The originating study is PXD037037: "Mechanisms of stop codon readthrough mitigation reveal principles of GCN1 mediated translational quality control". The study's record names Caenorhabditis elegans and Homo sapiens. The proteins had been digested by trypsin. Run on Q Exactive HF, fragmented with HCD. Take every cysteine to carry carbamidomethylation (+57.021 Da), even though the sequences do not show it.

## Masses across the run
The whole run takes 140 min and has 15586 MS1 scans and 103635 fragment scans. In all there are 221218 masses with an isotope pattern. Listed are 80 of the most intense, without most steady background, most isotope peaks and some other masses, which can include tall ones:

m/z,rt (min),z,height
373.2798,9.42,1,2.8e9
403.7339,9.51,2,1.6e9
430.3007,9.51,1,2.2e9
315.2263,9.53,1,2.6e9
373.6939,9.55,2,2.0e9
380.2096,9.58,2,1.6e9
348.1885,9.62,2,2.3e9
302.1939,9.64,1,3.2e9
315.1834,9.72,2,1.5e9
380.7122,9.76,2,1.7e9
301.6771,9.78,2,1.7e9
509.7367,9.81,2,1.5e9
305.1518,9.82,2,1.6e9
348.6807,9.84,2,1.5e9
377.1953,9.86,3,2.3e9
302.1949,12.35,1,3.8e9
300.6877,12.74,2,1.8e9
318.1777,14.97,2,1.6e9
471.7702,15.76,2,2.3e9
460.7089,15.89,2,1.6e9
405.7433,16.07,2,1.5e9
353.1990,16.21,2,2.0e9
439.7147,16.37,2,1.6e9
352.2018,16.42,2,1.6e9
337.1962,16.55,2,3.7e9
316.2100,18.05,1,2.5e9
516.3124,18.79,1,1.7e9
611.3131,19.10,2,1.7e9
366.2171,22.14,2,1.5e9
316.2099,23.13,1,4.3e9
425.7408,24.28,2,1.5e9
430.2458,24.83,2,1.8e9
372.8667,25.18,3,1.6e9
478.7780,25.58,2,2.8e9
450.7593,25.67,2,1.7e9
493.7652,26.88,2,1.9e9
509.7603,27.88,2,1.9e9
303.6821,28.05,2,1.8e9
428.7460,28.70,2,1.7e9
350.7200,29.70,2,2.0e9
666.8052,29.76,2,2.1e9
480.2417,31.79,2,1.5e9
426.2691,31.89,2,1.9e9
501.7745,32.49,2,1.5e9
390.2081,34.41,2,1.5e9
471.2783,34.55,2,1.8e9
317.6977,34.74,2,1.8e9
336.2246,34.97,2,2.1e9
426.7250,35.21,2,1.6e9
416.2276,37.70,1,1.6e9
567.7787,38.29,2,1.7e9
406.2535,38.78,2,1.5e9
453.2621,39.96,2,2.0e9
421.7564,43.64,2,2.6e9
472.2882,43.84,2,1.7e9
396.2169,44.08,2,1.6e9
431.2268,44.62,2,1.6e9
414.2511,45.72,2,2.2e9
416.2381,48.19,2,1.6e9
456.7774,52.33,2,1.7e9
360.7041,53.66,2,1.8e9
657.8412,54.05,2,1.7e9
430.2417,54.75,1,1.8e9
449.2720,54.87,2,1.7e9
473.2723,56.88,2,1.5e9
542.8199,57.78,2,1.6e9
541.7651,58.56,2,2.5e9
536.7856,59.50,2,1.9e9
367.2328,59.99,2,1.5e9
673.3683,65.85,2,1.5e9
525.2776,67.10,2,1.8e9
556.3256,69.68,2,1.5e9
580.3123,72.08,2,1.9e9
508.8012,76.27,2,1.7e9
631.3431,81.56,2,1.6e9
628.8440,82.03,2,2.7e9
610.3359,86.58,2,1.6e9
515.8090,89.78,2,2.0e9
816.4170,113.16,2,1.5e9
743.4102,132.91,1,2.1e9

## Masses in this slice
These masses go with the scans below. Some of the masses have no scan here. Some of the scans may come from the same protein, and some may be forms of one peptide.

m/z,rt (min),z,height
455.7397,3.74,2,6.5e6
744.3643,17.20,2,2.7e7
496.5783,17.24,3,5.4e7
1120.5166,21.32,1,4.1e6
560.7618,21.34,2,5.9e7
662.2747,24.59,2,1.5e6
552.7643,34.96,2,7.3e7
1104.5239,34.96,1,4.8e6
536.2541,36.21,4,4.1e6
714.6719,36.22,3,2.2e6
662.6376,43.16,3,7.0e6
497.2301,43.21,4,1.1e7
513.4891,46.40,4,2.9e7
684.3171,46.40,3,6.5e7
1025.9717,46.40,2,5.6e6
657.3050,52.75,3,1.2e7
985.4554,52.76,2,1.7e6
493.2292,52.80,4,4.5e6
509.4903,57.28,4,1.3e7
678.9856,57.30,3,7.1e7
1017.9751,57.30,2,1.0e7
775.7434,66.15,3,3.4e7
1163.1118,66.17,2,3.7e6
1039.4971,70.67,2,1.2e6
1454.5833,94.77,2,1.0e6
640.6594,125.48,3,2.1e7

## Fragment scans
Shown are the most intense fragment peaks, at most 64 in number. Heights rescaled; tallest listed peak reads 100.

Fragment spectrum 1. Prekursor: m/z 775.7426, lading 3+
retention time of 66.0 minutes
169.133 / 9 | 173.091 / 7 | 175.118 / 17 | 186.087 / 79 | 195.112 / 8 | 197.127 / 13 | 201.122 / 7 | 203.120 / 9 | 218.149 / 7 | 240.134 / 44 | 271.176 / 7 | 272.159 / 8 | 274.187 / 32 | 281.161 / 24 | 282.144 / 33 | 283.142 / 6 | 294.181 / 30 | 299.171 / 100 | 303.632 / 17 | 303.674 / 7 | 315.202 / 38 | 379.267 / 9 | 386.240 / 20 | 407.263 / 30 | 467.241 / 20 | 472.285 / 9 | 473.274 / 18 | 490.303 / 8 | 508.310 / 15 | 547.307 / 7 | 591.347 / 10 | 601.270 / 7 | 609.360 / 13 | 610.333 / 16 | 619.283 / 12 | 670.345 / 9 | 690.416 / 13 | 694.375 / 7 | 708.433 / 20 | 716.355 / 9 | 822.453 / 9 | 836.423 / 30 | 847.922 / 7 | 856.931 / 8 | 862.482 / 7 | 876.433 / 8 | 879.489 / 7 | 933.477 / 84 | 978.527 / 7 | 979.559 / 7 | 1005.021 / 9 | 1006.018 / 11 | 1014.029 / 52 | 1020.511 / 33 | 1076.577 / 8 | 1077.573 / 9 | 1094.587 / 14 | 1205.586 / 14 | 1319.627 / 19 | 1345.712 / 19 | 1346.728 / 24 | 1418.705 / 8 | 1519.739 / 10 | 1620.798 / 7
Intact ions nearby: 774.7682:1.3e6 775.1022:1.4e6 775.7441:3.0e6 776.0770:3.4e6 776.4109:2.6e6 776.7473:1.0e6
Best candidate: NALPPVLTTVNGQSPPEHSAPAK - 0.99
From: La-related protein 1 (LARP1, Q6PKG0, Homo sapiens)
Identified fragments: 169.133 (internal PV-28), 186.087 (b2), 195.112 (internal PP), 197.127 (internal PV), 201.122 (y2-17), 218.149 (y2), 240.134 (internal APA), 271.176 (a3), 281.161 (b3-18), 282.144 (b3-17), 294.181 (internal PPV), 299.171 (b3), 315.202 (y3), 386.240 (y4), 407.263 (internal LPPV), 467.241 (y9(2+)), 473.274 (y5), 508.310 (internal PPVLT), 609.360 (internal PPVLTT), 610.333 (y6), 619.283 (internal PPEHSA), 836.423 (y8), 933.477 (y9), 1005.021 (y20-18(2+)), 1006.018 (b20(2+)), 1014.029 (y20(2+)), 1020.511 (y10), 1205.586 (y12), 1319.627 (y13), 1418.705 (y14), 1519.739 (y15), 1620.798 (y16)

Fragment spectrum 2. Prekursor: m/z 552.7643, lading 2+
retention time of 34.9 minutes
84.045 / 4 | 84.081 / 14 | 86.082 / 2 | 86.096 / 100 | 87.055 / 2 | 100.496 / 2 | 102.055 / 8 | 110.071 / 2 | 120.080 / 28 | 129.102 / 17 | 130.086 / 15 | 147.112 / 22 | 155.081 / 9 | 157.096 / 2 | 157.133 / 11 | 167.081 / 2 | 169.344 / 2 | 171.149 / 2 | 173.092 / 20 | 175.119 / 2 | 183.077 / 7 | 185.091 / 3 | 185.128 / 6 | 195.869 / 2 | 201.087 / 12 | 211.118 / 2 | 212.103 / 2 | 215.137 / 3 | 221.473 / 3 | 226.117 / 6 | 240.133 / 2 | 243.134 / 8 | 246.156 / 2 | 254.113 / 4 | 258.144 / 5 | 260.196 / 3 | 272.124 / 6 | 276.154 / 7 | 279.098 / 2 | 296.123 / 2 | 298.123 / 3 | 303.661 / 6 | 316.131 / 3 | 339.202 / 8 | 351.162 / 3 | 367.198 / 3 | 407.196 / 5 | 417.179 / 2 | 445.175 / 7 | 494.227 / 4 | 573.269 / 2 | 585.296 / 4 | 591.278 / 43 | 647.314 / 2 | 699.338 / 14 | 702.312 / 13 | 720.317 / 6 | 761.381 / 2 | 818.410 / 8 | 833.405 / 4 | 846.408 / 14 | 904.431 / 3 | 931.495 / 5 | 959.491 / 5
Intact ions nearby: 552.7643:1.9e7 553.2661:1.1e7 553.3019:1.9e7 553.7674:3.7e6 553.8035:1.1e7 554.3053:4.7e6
Best candidate: EAALEPSMEK - 0.99
From: Growth hormone-inducible transmembrane protein (GHITM, Q9H3K2, Homo sapiens)
Identified fragments: 84.045 (imm(E-18)), 84.081 (imm(K-17)), 86.096 (imm(L/I)), 102.055 (a1), 129.102 (y1-18), 130.086 (y1-17), 147.112 (y1), 157.096 (internal PS-28), 157.133 (internal AL-28), 167.081 (internal PS-18), 173.092 (a2), 183.077 (b2-18), 185.091 (internal PS), 185.128 (internal AL), 201.087 (b2), 215.137 (internal LE-28), 243.134 (internal LE), 254.113 (b3-18), 258.144 (y2-18), 272.124 (b3), 276.154 (y2), 298.123 (internal PSM-18), 316.131 (internal PSM), 367.198 (b4-18), 407.196 (y3), 445.175 (internal EPSM), 494.227 (y4), 573.269 (y5-18), 591.278 (y5), 702.312 (y6-18), 720.317 (y6), 833.405 (y7)

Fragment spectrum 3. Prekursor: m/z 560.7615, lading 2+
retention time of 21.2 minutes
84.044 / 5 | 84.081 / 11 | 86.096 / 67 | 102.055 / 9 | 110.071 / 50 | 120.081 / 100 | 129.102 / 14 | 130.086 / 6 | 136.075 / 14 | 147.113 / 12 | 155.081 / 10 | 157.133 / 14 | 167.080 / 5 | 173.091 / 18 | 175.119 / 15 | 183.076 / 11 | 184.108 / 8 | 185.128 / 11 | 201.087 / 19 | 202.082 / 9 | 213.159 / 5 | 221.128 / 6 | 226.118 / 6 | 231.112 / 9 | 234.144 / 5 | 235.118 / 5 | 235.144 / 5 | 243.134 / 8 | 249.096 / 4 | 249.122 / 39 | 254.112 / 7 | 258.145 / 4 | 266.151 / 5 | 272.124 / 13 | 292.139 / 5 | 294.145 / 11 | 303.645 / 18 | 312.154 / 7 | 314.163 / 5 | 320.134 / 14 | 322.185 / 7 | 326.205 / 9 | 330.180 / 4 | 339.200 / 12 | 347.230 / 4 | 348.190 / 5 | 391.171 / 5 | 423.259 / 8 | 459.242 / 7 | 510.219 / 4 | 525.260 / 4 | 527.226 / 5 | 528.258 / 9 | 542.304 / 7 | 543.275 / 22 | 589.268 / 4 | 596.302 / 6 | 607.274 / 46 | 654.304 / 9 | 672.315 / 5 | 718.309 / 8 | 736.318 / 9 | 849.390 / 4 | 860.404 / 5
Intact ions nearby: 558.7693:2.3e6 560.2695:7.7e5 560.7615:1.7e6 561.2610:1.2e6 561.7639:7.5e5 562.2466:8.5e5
Relative to scan 2, this peptide measures about 15.99 Da heavier. Shared peaks include scan 2's b2, b3 and y1. Moved by the same mass: scan 2's y4 to 510.219, y5 to 607.274, y6 to 736.318.
Best candidate: EAALEPSM(+15.99)EK - 0.99
From: Growth hormone-inducible transmembrane protein (GHITM, Q9H3K2, Homo sapiens)
Identified fragments: 84.044 (imm(E-18)), 84.081 (imm(K-17)), 86.096 (imm(L/I)), 102.055 (a1), 129.102 (y1-18), 130.086 (y1-17), 147.113 (y1), 173.091 (a2), 183.076 (b2-18), 201.087 (b2), 254.112 (b3-18), 258.145 (y2-18), 272.124 (b3), 510.219 (y4), 543.275 (y5-64), 589.268 (y5-18), 607.274 (y5), 672.315 (y6-64), 718.309 (y6-18), 736.318 (y6)

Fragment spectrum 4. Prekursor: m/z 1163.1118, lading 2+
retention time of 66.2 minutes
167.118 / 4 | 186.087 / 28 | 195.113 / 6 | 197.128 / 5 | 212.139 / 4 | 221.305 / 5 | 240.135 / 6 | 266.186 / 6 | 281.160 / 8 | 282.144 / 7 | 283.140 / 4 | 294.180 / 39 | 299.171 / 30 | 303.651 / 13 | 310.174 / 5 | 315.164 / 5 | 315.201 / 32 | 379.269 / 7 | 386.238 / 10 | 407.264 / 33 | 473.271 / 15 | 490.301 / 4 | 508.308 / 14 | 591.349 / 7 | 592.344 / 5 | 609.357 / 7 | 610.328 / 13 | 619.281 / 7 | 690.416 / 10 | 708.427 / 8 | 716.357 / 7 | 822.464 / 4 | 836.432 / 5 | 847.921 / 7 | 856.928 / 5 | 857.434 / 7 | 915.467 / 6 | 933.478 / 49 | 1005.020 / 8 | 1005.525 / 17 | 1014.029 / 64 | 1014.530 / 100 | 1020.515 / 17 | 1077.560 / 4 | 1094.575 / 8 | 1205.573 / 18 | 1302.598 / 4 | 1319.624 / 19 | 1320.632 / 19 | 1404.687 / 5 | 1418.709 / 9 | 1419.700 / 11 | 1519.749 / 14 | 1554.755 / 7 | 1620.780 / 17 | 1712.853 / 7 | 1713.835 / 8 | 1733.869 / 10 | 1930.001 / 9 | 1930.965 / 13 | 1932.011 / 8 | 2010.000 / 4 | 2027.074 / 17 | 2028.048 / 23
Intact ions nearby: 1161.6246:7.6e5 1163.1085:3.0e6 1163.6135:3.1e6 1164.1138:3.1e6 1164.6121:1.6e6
The same neutral mass as scan 1, in a different charge state and at about the same time. Recurring here: scan 1's y9, y10, y12, y13, y14, y15, y16 and y20(2+).
Best candidate: NALPPVLTTVNGQSPPEHSAPAK - 0.99
From: La-related protein 1 (LARP1, Q6PKG0, Homo sapiens)
Identified fragments: 167.118 (internal PP-28), 186.087 (b2), 195.113 (internal PP), 197.128 (internal PV), 240.135 (internal APA), 281.160 (b3-18), 282.144 (b3-17), 294.180 (internal PPV), 299.171 (b3), 315.164 (internal TVN), 315.201 (y3), 386.238 (y4), 407.264 (internal LPPV), 473.271 (y5), 508.308 (internal PPVLT), 592.344 (b6), 609.357 (internal PPVLTT), 610.328 (y6), 619.281 (internal PPEHSA), 836.432 (y8), 915.467 (y9-18), 933.478 (y9), 1005.020 (y20-18(2+)), 1005.525 (y20-17(2+)), 1014.029 (y20(2+)), 1014.530 (y20(2+) isotope), 1020.515 (y10), 1205.573 (y12), 1302.598 (y13-17), 1319.624 (y13), 1320.632 (y13 isotope), 1418.709 (y14), 1519.749 (y15), 1620.780 (y16), 1733.869 (y17), 1930.001 (y19), 2027.074 (y20)

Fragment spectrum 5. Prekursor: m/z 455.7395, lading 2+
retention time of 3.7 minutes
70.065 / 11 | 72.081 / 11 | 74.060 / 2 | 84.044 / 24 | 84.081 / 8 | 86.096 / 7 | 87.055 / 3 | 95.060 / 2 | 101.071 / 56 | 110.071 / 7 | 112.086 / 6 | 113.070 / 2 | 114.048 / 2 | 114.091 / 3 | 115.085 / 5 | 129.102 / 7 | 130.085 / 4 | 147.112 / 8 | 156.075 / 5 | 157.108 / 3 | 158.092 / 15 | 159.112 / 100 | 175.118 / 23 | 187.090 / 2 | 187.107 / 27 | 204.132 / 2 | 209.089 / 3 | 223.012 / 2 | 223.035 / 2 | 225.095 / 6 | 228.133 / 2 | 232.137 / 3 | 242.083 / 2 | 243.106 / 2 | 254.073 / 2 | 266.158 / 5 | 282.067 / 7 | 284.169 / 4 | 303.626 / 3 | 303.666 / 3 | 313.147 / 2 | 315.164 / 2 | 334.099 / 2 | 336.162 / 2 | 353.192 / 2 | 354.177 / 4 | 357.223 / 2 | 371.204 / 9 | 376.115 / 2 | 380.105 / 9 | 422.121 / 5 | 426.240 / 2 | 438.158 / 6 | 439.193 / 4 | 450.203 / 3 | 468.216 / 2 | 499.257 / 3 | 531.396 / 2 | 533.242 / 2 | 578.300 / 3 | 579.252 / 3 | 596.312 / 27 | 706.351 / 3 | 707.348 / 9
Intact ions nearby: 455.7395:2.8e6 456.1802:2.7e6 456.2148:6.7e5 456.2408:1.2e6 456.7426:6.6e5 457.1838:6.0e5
Best candidate: SVQPQSHK - 0.99
From: La-related protein 1 (LARP1, Q6PKG0, Homo sapiens)
Identified fragments: 70.065 (imm(P)), 72.081 (imm(V)), 84.044 (imm(Q-17)), 84.081 (imm(K-17)), 101.071 (imm(Q)), 110.071 (imm(H)), 129.102 (y1-18), 130.085 (y1-17), 147.112 (y1), 159.112 (a2), 187.107 (b2), 225.095 (internal SH), 228.133 (internal VQ), 266.158 (y2-18), 284.169 (y2), 313.147 (internal PQS), 315.164 (b3), 353.192 (y3-18), 354.177 (y3-17), 371.204 (y3), 450.203 (internal PQSH), 499.257 (y4), 578.300 (y5-18), 596.312 (y5), 706.351 (y6-18), 707.348 (y6-17)

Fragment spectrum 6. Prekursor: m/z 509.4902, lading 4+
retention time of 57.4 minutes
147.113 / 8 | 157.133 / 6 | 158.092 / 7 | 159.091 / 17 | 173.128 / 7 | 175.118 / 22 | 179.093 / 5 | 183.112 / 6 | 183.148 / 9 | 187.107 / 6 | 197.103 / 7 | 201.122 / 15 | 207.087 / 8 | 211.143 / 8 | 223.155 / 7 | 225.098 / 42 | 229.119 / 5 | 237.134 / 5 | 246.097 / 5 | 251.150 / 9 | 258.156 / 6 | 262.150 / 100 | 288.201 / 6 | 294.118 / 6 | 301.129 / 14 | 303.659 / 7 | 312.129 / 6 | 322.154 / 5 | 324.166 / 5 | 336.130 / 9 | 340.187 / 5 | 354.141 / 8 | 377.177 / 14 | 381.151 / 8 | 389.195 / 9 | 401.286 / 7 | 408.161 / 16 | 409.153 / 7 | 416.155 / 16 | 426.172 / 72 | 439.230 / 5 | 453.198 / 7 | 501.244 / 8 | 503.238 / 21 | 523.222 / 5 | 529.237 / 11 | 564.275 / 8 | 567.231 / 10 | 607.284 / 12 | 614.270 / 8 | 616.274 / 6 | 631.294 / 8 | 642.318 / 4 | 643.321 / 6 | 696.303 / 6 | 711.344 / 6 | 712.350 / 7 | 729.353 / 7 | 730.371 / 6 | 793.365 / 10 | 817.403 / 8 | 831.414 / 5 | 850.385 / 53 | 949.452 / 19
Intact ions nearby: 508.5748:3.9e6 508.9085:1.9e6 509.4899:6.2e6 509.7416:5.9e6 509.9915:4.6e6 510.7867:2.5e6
Best candidate: HSSNPPLESHVGWVMDSR - 0.99
From: La-related protein 1 (LARP1, Q6PKG0, Homo sapiens)
Identified fragments: 158.092 (y1-17), 159.091 (imm(W)), 175.118 (y1), 183.148 (internal PL-28), 197.103 (a2), 207.087 (b2-18), 211.143 (internal PL), 225.098 (b2), 237.134 (internal HV), 246.097 (y4-17(2+)), 262.150 (y2), 294.118 (b3-18), 312.129 (b3), 324.166 (internal SHV), 336.130 (internal ESH-18), 340.187 (internal PLE), 354.141 (internal ESH), 377.177 (y3), 408.161 (b4-18), 426.172 (b4), 523.222 (b5), 564.275 (internal PLESH), 607.284 (y5), 793.365 (y6), 850.385 (y7)

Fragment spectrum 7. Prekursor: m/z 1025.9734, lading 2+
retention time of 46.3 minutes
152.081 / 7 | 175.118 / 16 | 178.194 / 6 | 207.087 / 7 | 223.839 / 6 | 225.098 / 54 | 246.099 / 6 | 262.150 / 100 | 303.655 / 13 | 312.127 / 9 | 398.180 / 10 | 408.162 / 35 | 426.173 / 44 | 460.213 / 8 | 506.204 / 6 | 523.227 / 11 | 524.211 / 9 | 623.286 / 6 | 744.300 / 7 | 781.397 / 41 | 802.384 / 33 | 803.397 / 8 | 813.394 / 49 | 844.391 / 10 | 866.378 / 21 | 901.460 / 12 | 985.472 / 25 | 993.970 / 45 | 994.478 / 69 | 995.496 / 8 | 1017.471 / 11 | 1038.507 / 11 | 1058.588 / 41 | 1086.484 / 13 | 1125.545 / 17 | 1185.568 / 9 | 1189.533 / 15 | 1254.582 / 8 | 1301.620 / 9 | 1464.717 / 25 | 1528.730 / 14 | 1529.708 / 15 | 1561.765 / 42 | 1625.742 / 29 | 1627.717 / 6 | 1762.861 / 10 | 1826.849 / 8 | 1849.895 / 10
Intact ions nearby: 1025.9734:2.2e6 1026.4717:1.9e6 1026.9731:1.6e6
Relative to scan 6, this peptide measures about 16.00 Da heavier. Recurring here: that scan's b2, b3, b4, b5, y1 and y2. Shifted by that mass: scan 6's y5 to 623.286, y7 to 866.378.
Best candidate: HSSNPPLESHVGWVM(+15.99)DSR - 0.99
From: La-related protein 1 (LARP1, Q6PKG0, Homo sapiens)
Identified fragments: 175.118 (y1), 207.087 (b2-18), 225.098 (b2), 262.150 (y2), 312.127 (b3), 398.180 (a4), 408.162 (b4-18), 426.173 (b4), 460.213 (y4-64), 506.204 (b5-17), 523.227 (b5), 524.211 (y4), 623.286 (y5), 802.384 (y7-64), 813.394 (y14(2+)), 844.391 (b8-18), 866.378 (y7), 993.970 (parent-64(2+)), 994.478 (parent-64(2+) isotope), 1017.471 (parent-17(2+)), 1038.507 (y9-64), 1086.484 (b10), 1125.545 (y10-64), 1185.568 (b11), 1189.533 (y10), 1254.582 (y11-64), 1464.717 (y13-64), 1528.730 (y13), 1561.765 (y14-64), 1625.742 (y14), 1826.849 (y16)

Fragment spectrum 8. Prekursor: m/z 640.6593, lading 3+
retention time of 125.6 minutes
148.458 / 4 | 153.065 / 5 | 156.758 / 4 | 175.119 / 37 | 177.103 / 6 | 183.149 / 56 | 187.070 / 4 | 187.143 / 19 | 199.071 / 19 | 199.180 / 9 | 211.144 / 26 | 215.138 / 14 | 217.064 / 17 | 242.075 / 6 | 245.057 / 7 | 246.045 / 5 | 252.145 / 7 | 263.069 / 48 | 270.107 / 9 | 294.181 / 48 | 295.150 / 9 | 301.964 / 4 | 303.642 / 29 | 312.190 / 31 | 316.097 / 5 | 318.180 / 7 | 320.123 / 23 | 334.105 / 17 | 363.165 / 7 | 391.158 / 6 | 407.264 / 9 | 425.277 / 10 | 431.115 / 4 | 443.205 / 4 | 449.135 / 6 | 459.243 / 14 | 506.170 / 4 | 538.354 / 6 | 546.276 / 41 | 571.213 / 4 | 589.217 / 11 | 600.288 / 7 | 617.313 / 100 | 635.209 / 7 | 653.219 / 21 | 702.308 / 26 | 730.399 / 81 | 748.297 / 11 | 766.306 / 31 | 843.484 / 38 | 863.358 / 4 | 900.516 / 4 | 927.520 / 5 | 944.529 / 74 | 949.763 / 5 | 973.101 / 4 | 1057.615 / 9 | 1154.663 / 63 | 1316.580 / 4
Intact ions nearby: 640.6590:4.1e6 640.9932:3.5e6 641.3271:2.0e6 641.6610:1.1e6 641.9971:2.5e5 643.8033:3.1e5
Best candidate: M(+15.99)DADGFLPITLIASFHR - 0.99
From: La-related protein 1 (LARP1, Q6PKG0, Homo sapiens)
Identified fragments: 175.119 (y1), 183.149 (internal LP-28), 187.070 (internal DA), 187.143 (internal IT-28), 199.071 (b2-64), 211.144 (internal LP), 215.138 (internal IT), 245.057 (b2-18), 263.069 (b2), 270.107 (b3-64), 294.181 (internal PIT-18), 295.150 (y2-17), 312.190 (internal PIT), 316.097 (b3-18), 318.180 (internal GFL), 320.123 (internal DGF), 334.105 (b3), 391.158 (internal ADGF), 425.277 (internal LPIT), 443.205 (internal ASFH), 449.135 (b4), 459.243 (y3), 538.354 (internal PITLI), 546.276 (y4), 600.288 (y5-17), 617.313 (y5), 635.209 (b6-18), 653.219 (b6), 702.308 (b7-64), 730.399 (y6), 748.297 (b7-18), 766.306 (b7), 843.484 (y7), 863.358 (b8), 944.529 (y8), 1057.615 (y9), 1154.663 (y10)

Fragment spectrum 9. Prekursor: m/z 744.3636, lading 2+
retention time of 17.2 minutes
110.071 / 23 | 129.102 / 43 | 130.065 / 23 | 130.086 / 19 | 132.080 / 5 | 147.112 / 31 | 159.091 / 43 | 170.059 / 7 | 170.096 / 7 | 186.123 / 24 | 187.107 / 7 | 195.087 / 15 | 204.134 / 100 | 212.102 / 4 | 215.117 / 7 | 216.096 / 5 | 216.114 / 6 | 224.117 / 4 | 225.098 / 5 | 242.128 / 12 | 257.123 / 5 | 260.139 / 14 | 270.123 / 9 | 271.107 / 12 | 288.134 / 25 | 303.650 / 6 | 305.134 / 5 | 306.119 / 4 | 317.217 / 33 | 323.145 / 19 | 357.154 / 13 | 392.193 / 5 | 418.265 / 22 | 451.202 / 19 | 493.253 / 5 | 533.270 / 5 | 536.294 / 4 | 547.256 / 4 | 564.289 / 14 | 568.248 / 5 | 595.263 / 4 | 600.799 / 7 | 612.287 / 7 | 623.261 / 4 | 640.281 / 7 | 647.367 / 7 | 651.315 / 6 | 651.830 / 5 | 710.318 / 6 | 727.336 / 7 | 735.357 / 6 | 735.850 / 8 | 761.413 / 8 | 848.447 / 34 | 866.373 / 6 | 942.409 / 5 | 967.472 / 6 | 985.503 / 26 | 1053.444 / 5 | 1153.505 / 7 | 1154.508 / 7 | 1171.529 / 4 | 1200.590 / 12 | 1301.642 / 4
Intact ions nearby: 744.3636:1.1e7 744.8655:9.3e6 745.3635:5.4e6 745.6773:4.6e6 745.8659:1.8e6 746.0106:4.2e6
Best candidate: WTSQHSNTQTLGK - 0.99
From: La-related protein 1 (LARP1, Q6PKG0, Homo sapiens)
Identified fragments: 110.071 (imm(H)), 129.102 (y1-18), 130.086 (y1-17), 147.112 (y1), 159.091 (imm(W)), 186.123 (y2-18), 187.107 (y2-17), 204.134 (y2), 216.096 (internal SQ), 225.098 (internal HS), 260.139 (a2), 270.123 (b2-18), 288.134 (b2), 317.217 (y3), 357.154 (b3-18), 418.265 (y4), 493.253 (y9(2+)), 600.799 (y11(2+)), 612.287 (a5), 623.261 (b5-17), 640.281 (b5), 647.367 (y6), 651.315 (y12(2+)), 735.357 (parent-18(2+)), 735.850 (parent-17(2+)), 761.413 (y7), 848.447 (y8), 942.409 (b8), 985.503 (y9), 1053.444 (b9-17), 1153.505 (b10-18), 1154.508 (b10-18 isotope), 1200.590 (y11), 1301.642 (y12)

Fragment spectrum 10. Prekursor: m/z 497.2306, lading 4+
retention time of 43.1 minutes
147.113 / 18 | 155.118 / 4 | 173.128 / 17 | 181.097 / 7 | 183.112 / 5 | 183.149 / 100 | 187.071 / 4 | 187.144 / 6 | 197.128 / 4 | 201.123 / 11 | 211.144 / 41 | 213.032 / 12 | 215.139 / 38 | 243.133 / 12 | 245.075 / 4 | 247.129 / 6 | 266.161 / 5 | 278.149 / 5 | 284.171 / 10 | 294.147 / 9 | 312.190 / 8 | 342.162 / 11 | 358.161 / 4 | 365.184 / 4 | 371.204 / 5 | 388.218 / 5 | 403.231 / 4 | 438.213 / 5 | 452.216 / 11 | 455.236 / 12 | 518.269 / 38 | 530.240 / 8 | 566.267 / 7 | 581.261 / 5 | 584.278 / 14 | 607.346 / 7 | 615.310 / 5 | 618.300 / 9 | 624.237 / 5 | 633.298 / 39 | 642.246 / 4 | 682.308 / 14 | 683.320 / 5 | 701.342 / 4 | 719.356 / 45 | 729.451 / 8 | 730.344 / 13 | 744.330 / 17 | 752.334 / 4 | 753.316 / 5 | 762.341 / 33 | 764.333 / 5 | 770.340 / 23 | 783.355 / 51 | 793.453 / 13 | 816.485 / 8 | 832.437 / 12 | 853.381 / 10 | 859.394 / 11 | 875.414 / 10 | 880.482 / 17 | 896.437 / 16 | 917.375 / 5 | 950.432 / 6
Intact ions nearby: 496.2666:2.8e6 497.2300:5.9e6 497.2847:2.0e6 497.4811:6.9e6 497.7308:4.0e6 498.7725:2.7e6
Best candidate: LEDFRVDPPM(+15.99)GEEGNHK - 0.99
From: La-related protein 1 (LARP1, Q6PKG0, Homo sapiens)
Identified fragments: 147.113 (y1), 215.139 (a2), 243.133 (b2), 266.161 (y2-18), 284.171 (y2), 358.161 (b3), 438.213 (b7(2+)), 455.236 (y4), 566.267 (y5-18), 584.278 (y5), 752.334 (y7-18), 753.316 (y7-17), 770.340 (y7), 853.381 (y8-64), 875.414 (b7), 917.375 (y8), 950.432 (y9-64)

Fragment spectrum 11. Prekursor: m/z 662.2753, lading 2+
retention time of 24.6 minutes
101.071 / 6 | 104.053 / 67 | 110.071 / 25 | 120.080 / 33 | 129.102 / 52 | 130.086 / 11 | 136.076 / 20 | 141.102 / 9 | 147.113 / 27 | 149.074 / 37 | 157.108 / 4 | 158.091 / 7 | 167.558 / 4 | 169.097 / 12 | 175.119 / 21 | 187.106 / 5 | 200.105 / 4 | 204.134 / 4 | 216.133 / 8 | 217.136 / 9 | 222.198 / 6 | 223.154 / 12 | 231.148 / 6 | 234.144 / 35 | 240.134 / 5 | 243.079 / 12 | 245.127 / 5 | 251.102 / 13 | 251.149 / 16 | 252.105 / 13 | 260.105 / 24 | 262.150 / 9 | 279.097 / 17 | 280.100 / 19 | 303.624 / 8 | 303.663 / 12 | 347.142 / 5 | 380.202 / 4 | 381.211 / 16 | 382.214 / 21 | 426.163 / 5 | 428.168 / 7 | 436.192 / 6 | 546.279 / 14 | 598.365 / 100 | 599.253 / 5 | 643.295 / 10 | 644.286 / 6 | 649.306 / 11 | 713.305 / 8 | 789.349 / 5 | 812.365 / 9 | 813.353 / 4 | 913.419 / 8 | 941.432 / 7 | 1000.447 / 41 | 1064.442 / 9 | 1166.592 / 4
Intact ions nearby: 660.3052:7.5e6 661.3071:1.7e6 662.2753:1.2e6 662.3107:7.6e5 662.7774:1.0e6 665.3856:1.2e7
Best candidate: MQSTYNYNM(+15.99)R - 0.99
From: Double-stranded RNA-binding protein Staufen homolog 1 (STAU1, O95793, Homo sapiens)
Identified fragments: 101.071 (imm(Q)), 104.053 (imm(M)), 136.076 (imm(Y)), 157.108 (y1-18), 158.091 (y1-17), 175.119 (y1), 243.079 (b2-17), 260.105 (b2), 347.142 (b3), 436.192 (y3), 599.253 (y4), 649.306 (y5-64), 713.305 (y5), 812.365 (y6-64), 1000.447 (y8-64), 1064.442 (y8)

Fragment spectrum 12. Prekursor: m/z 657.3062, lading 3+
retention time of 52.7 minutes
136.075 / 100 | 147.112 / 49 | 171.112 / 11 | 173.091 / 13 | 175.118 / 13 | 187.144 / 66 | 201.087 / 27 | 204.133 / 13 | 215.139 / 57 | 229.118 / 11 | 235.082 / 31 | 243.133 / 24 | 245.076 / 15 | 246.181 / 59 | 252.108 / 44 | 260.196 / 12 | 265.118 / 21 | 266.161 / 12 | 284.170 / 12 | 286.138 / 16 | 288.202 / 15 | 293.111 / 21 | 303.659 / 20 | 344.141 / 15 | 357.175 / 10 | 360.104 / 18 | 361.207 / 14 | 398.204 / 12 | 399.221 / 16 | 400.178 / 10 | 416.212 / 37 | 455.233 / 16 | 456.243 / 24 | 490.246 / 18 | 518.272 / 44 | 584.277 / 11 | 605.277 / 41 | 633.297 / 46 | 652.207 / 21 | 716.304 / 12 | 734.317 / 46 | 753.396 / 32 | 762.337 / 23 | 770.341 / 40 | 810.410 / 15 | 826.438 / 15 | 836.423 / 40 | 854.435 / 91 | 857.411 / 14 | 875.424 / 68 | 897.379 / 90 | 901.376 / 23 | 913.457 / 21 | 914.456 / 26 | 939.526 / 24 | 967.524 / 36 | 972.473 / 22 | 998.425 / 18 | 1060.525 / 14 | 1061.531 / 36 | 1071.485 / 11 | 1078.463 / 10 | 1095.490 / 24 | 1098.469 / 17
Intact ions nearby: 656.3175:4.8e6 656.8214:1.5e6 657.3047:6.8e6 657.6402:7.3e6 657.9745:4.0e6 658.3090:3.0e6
Relative to scan 10, the neutral mass is about 16.00 Da lighter. Recurring here: scan 10's b2, b7, y1, y2, y4, y5 and y7. Shifted by that mass: scan 10's y8 to 901.376.
Best candidate: LEDFRVDPPMGEEGNHK - 0.99
From: La-related protein 1 (LARP1, Q6PKG0, Homo sapiens)
Identified fragments: 147.112 (y1), 215.139 (a2), 243.133 (b2), 266.161 (y2-18), 284.170 (y2), 455.233 (y4), 518.272 (internal DFRV), 584.277 (y5), 770.341 (y7), 857.411 (b7-18), 875.424 (b7), 901.376 (y8), 972.473 (b8), 998.425 (y9), 1078.463 (y10-17), 1095.490 (y10)

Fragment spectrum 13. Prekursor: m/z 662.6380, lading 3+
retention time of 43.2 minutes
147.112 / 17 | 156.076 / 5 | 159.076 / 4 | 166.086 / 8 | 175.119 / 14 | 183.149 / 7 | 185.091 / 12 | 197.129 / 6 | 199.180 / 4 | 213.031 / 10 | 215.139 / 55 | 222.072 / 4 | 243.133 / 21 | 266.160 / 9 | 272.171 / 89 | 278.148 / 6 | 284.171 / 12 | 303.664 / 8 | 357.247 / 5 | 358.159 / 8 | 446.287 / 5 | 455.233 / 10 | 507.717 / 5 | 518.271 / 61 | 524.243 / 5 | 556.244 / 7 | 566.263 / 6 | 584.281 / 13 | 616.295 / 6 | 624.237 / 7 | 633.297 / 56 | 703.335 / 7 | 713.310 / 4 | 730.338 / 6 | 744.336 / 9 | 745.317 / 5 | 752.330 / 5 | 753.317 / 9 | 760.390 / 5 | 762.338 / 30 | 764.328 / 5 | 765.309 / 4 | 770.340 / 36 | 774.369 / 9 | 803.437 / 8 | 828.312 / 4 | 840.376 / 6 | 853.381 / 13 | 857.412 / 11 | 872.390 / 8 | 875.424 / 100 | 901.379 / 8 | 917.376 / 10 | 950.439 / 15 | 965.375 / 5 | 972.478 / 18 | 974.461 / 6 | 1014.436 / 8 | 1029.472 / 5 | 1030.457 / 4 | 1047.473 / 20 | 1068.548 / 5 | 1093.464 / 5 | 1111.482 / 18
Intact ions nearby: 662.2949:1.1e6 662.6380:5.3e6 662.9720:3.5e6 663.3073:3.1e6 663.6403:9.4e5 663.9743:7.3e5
Same neutral mass as scan 10, in a different charge state and at about the same time. Recurring here: scan 10's b3, b7, y1, y2, y4, y5, y7 and y8.
Best candidate: LEDFRVDPPM(+15.99)GEEGNHK - 0.99
From: La-related protein 1 (LARP1, Q6PKG0, Homo sapiens)
Identified fragments: 147.112 (y1), 215.139 (a2), 243.133 (b2), 266.160 (y2-18), 284.171 (y2), 358.159 (b3), 455.233 (y4), 507.717 (y9(2+)), 518.271 (internal DFRV), 524.243 (y10-64(2+)), 556.244 (y10(2+)), 566.263 (y5-18), 584.281 (y5), 752.330 (y7-18), 753.317 (y7-17), 760.390 (b6), 770.340 (y7), 853.381 (y8-64), 857.412 (b7-18), 872.390 (y15(2+)), 875.424 (b7), 917.376 (y8), 972.478 (b8), 1014.436 (y9), 1093.464 (y10-18), 1111.482 (y10)

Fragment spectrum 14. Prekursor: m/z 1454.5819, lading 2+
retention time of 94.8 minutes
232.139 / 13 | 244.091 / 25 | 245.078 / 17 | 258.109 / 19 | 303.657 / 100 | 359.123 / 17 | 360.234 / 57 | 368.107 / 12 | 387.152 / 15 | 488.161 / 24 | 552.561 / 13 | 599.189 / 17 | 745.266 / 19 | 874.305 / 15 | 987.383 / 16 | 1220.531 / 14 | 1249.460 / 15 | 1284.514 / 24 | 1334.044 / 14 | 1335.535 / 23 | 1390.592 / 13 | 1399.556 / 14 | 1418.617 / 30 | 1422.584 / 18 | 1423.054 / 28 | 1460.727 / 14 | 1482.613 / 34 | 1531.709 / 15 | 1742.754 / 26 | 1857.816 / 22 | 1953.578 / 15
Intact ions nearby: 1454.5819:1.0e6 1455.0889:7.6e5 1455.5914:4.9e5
Best candidate: DQDEQEELDFLFDEEM(+15.99)EQM(+15.99)DGRK - 0.90
From: La-related protein 1 (LARP1, Q6PKG0, Homo sapiens)
Identified fragments: 244.091 (b2), 359.123 (b3), 360.234 (y3), 387.152 (internal EQE), 488.161 (b4), 599.189 (b5-17), 745.266 (b6), 874.305 (b7), 987.383 (b8), 1284.514 (y10), 1335.535 (y11-64), 1399.556 (y11), 1422.584 (parent-64(2+)), 1482.613 (y12-64), 1742.754 (y14-64)

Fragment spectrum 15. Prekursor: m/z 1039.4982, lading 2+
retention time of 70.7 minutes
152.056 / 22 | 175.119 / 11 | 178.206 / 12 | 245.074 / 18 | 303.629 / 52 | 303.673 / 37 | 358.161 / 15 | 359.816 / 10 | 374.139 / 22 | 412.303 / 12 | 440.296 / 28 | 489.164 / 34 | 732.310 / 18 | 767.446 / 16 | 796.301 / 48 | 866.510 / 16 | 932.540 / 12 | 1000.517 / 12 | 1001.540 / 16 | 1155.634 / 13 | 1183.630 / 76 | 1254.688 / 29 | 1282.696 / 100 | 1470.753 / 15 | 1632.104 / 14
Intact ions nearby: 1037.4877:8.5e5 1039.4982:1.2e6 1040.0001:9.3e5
Best candidate: RLAVPTEVSTEVPEM(+15.99)DTST - 0.90
From: Zinc finger protein 593 (ZNF593, O00488, Homo sapiens)
Identified fragments: 374.139 (internal PEM(+15.99)), 412.303 (a4), 440.296 (b4), 489.164 (internal PEM(+15.99)D), 767.446 (b7), 796.301 (y7), 866.510 (b8), 1155.634 (a11), 1183.630 (b11), 1282.696 (b12)

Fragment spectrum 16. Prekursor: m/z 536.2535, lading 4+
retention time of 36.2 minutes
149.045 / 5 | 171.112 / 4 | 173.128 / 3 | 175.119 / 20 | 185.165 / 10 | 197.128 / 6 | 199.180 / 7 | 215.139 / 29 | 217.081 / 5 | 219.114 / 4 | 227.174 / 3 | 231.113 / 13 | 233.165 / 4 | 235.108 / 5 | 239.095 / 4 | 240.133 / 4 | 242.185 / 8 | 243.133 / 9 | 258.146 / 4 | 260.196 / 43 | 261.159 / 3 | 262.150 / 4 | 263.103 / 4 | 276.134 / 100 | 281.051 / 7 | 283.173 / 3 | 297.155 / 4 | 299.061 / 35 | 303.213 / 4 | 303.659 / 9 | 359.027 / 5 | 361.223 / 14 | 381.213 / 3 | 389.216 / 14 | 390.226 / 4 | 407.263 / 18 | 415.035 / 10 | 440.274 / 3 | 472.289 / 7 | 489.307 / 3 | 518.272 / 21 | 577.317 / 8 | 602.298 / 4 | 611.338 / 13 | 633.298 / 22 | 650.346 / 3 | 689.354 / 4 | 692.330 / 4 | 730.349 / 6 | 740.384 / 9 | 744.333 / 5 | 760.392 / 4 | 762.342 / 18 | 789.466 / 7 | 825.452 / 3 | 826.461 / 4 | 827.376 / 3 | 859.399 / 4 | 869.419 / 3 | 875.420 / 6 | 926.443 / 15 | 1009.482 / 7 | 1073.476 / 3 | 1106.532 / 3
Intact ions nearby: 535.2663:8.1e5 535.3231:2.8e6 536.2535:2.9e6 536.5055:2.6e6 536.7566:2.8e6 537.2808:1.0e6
Against scan 10, this peptide measures about 156.09 Da heavier. Recurring here: scan 10's b2 and b7. Moved by the same mass: that scan's y1 to 303.213 (y2 here), y4 to 611.338 (y5 here), y5 to 740.384 (y6 here), y7 to 926.443 (y8 here), y8 to 1073.476 (y9 here).
Best candidate: LEDFRVDPPM(+15.99)GEEGNHKR - 0.99
From: La-related protein 1 (LARP1, Q6PKG0, Homo sapiens)
Identified fragments: 175.119 (y1), 215.139 (a2), 243.133 (b2), 303.213 (y2), 440.274 (y3), 611.338 (y5), 740.384 (y6), 760.392 (b6), 869.419 (y7), 875.420 (b7), 926.443 (y8), 1009.482 (y9-64), 1073.476 (y9), 1106.532 (y10-64)

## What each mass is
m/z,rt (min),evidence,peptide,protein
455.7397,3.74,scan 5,SVQPQSHK,LARP1
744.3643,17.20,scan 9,WTSQHSNTQTLGK,LARP1
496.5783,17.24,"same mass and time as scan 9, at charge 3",WTSQHSNTQTLGK,LARP1
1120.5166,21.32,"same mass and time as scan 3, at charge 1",EAALEPSM(+15.99)EK,GHITM
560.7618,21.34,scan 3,EAALEPSM(+15.99)EK,GHITM
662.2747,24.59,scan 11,MQSTYNYNM(+15.99)R,STAU1
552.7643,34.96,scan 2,EAALEPSMEK,GHITM
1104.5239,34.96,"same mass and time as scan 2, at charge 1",EAALEPSMEK,GHITM
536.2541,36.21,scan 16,LEDFRVDPPM(+15.99)GEEGNHKR,LARP1
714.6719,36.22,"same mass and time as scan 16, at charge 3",LEDFRVDPPM(+15.99)GEEGNHKR,LARP1
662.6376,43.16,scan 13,LEDFRVDPPM(+15.99)GEEGNHK,LARP1
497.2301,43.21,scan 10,LEDFRVDPPM(+15.99)GEEGNHK,LARP1
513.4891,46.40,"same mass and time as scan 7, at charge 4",HSSNPPLESHVGWVM(+15.99)DSR,LARP1
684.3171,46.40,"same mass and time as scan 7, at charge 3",HSSNPPLESHVGWVM(+15.99)DSR,LARP1
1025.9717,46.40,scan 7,HSSNPPLESHVGWVM(+15.99)DSR,LARP1
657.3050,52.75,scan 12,LEDFRVDPPMGEEGNHK,LARP1
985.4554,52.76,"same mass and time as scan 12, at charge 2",LEDFRVDPPMGEEGNHK,LARP1
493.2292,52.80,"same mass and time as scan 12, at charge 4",LEDFRVDPPMGEEGNHK,LARP1
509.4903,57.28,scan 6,HSSNPPLESHVGWVMDSR,LARP1
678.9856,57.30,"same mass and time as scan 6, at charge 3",HSSNPPLESHVGWVMDSR,LARP1
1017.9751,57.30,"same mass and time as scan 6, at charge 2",HSSNPPLESHVGWVMDSR,LARP1
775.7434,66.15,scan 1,NALPPVLTTVNGQSPPEHSAPAK,LARP1
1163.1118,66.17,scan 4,NALPPVLTTVNGQSPPEHSAPAK,LARP1
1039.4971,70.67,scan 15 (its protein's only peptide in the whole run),RLAVPTEVSTEVPEM(+15.99)DTST,ZNF593 (rests on one peptide)
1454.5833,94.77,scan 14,DQDEQEELDFLFDEEM(+15.99)EQM(+15.99)DGRK,LARP1
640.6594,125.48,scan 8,M(+15.99)DADGFLPITLIASFHR,LARP1

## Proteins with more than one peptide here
- Scans 1, 4, 5, 6, 7, 8, 9, 10, 12, 13, 14 and 16: 8 peptides of La-related protein 1 (LARP1, Q6PKG0, Homo sapiens). These scans cover residues 130-152, 186-193, 430-446, 598-620, 822-839, 1021-1038 and 1084-1096 of its 1096 residues.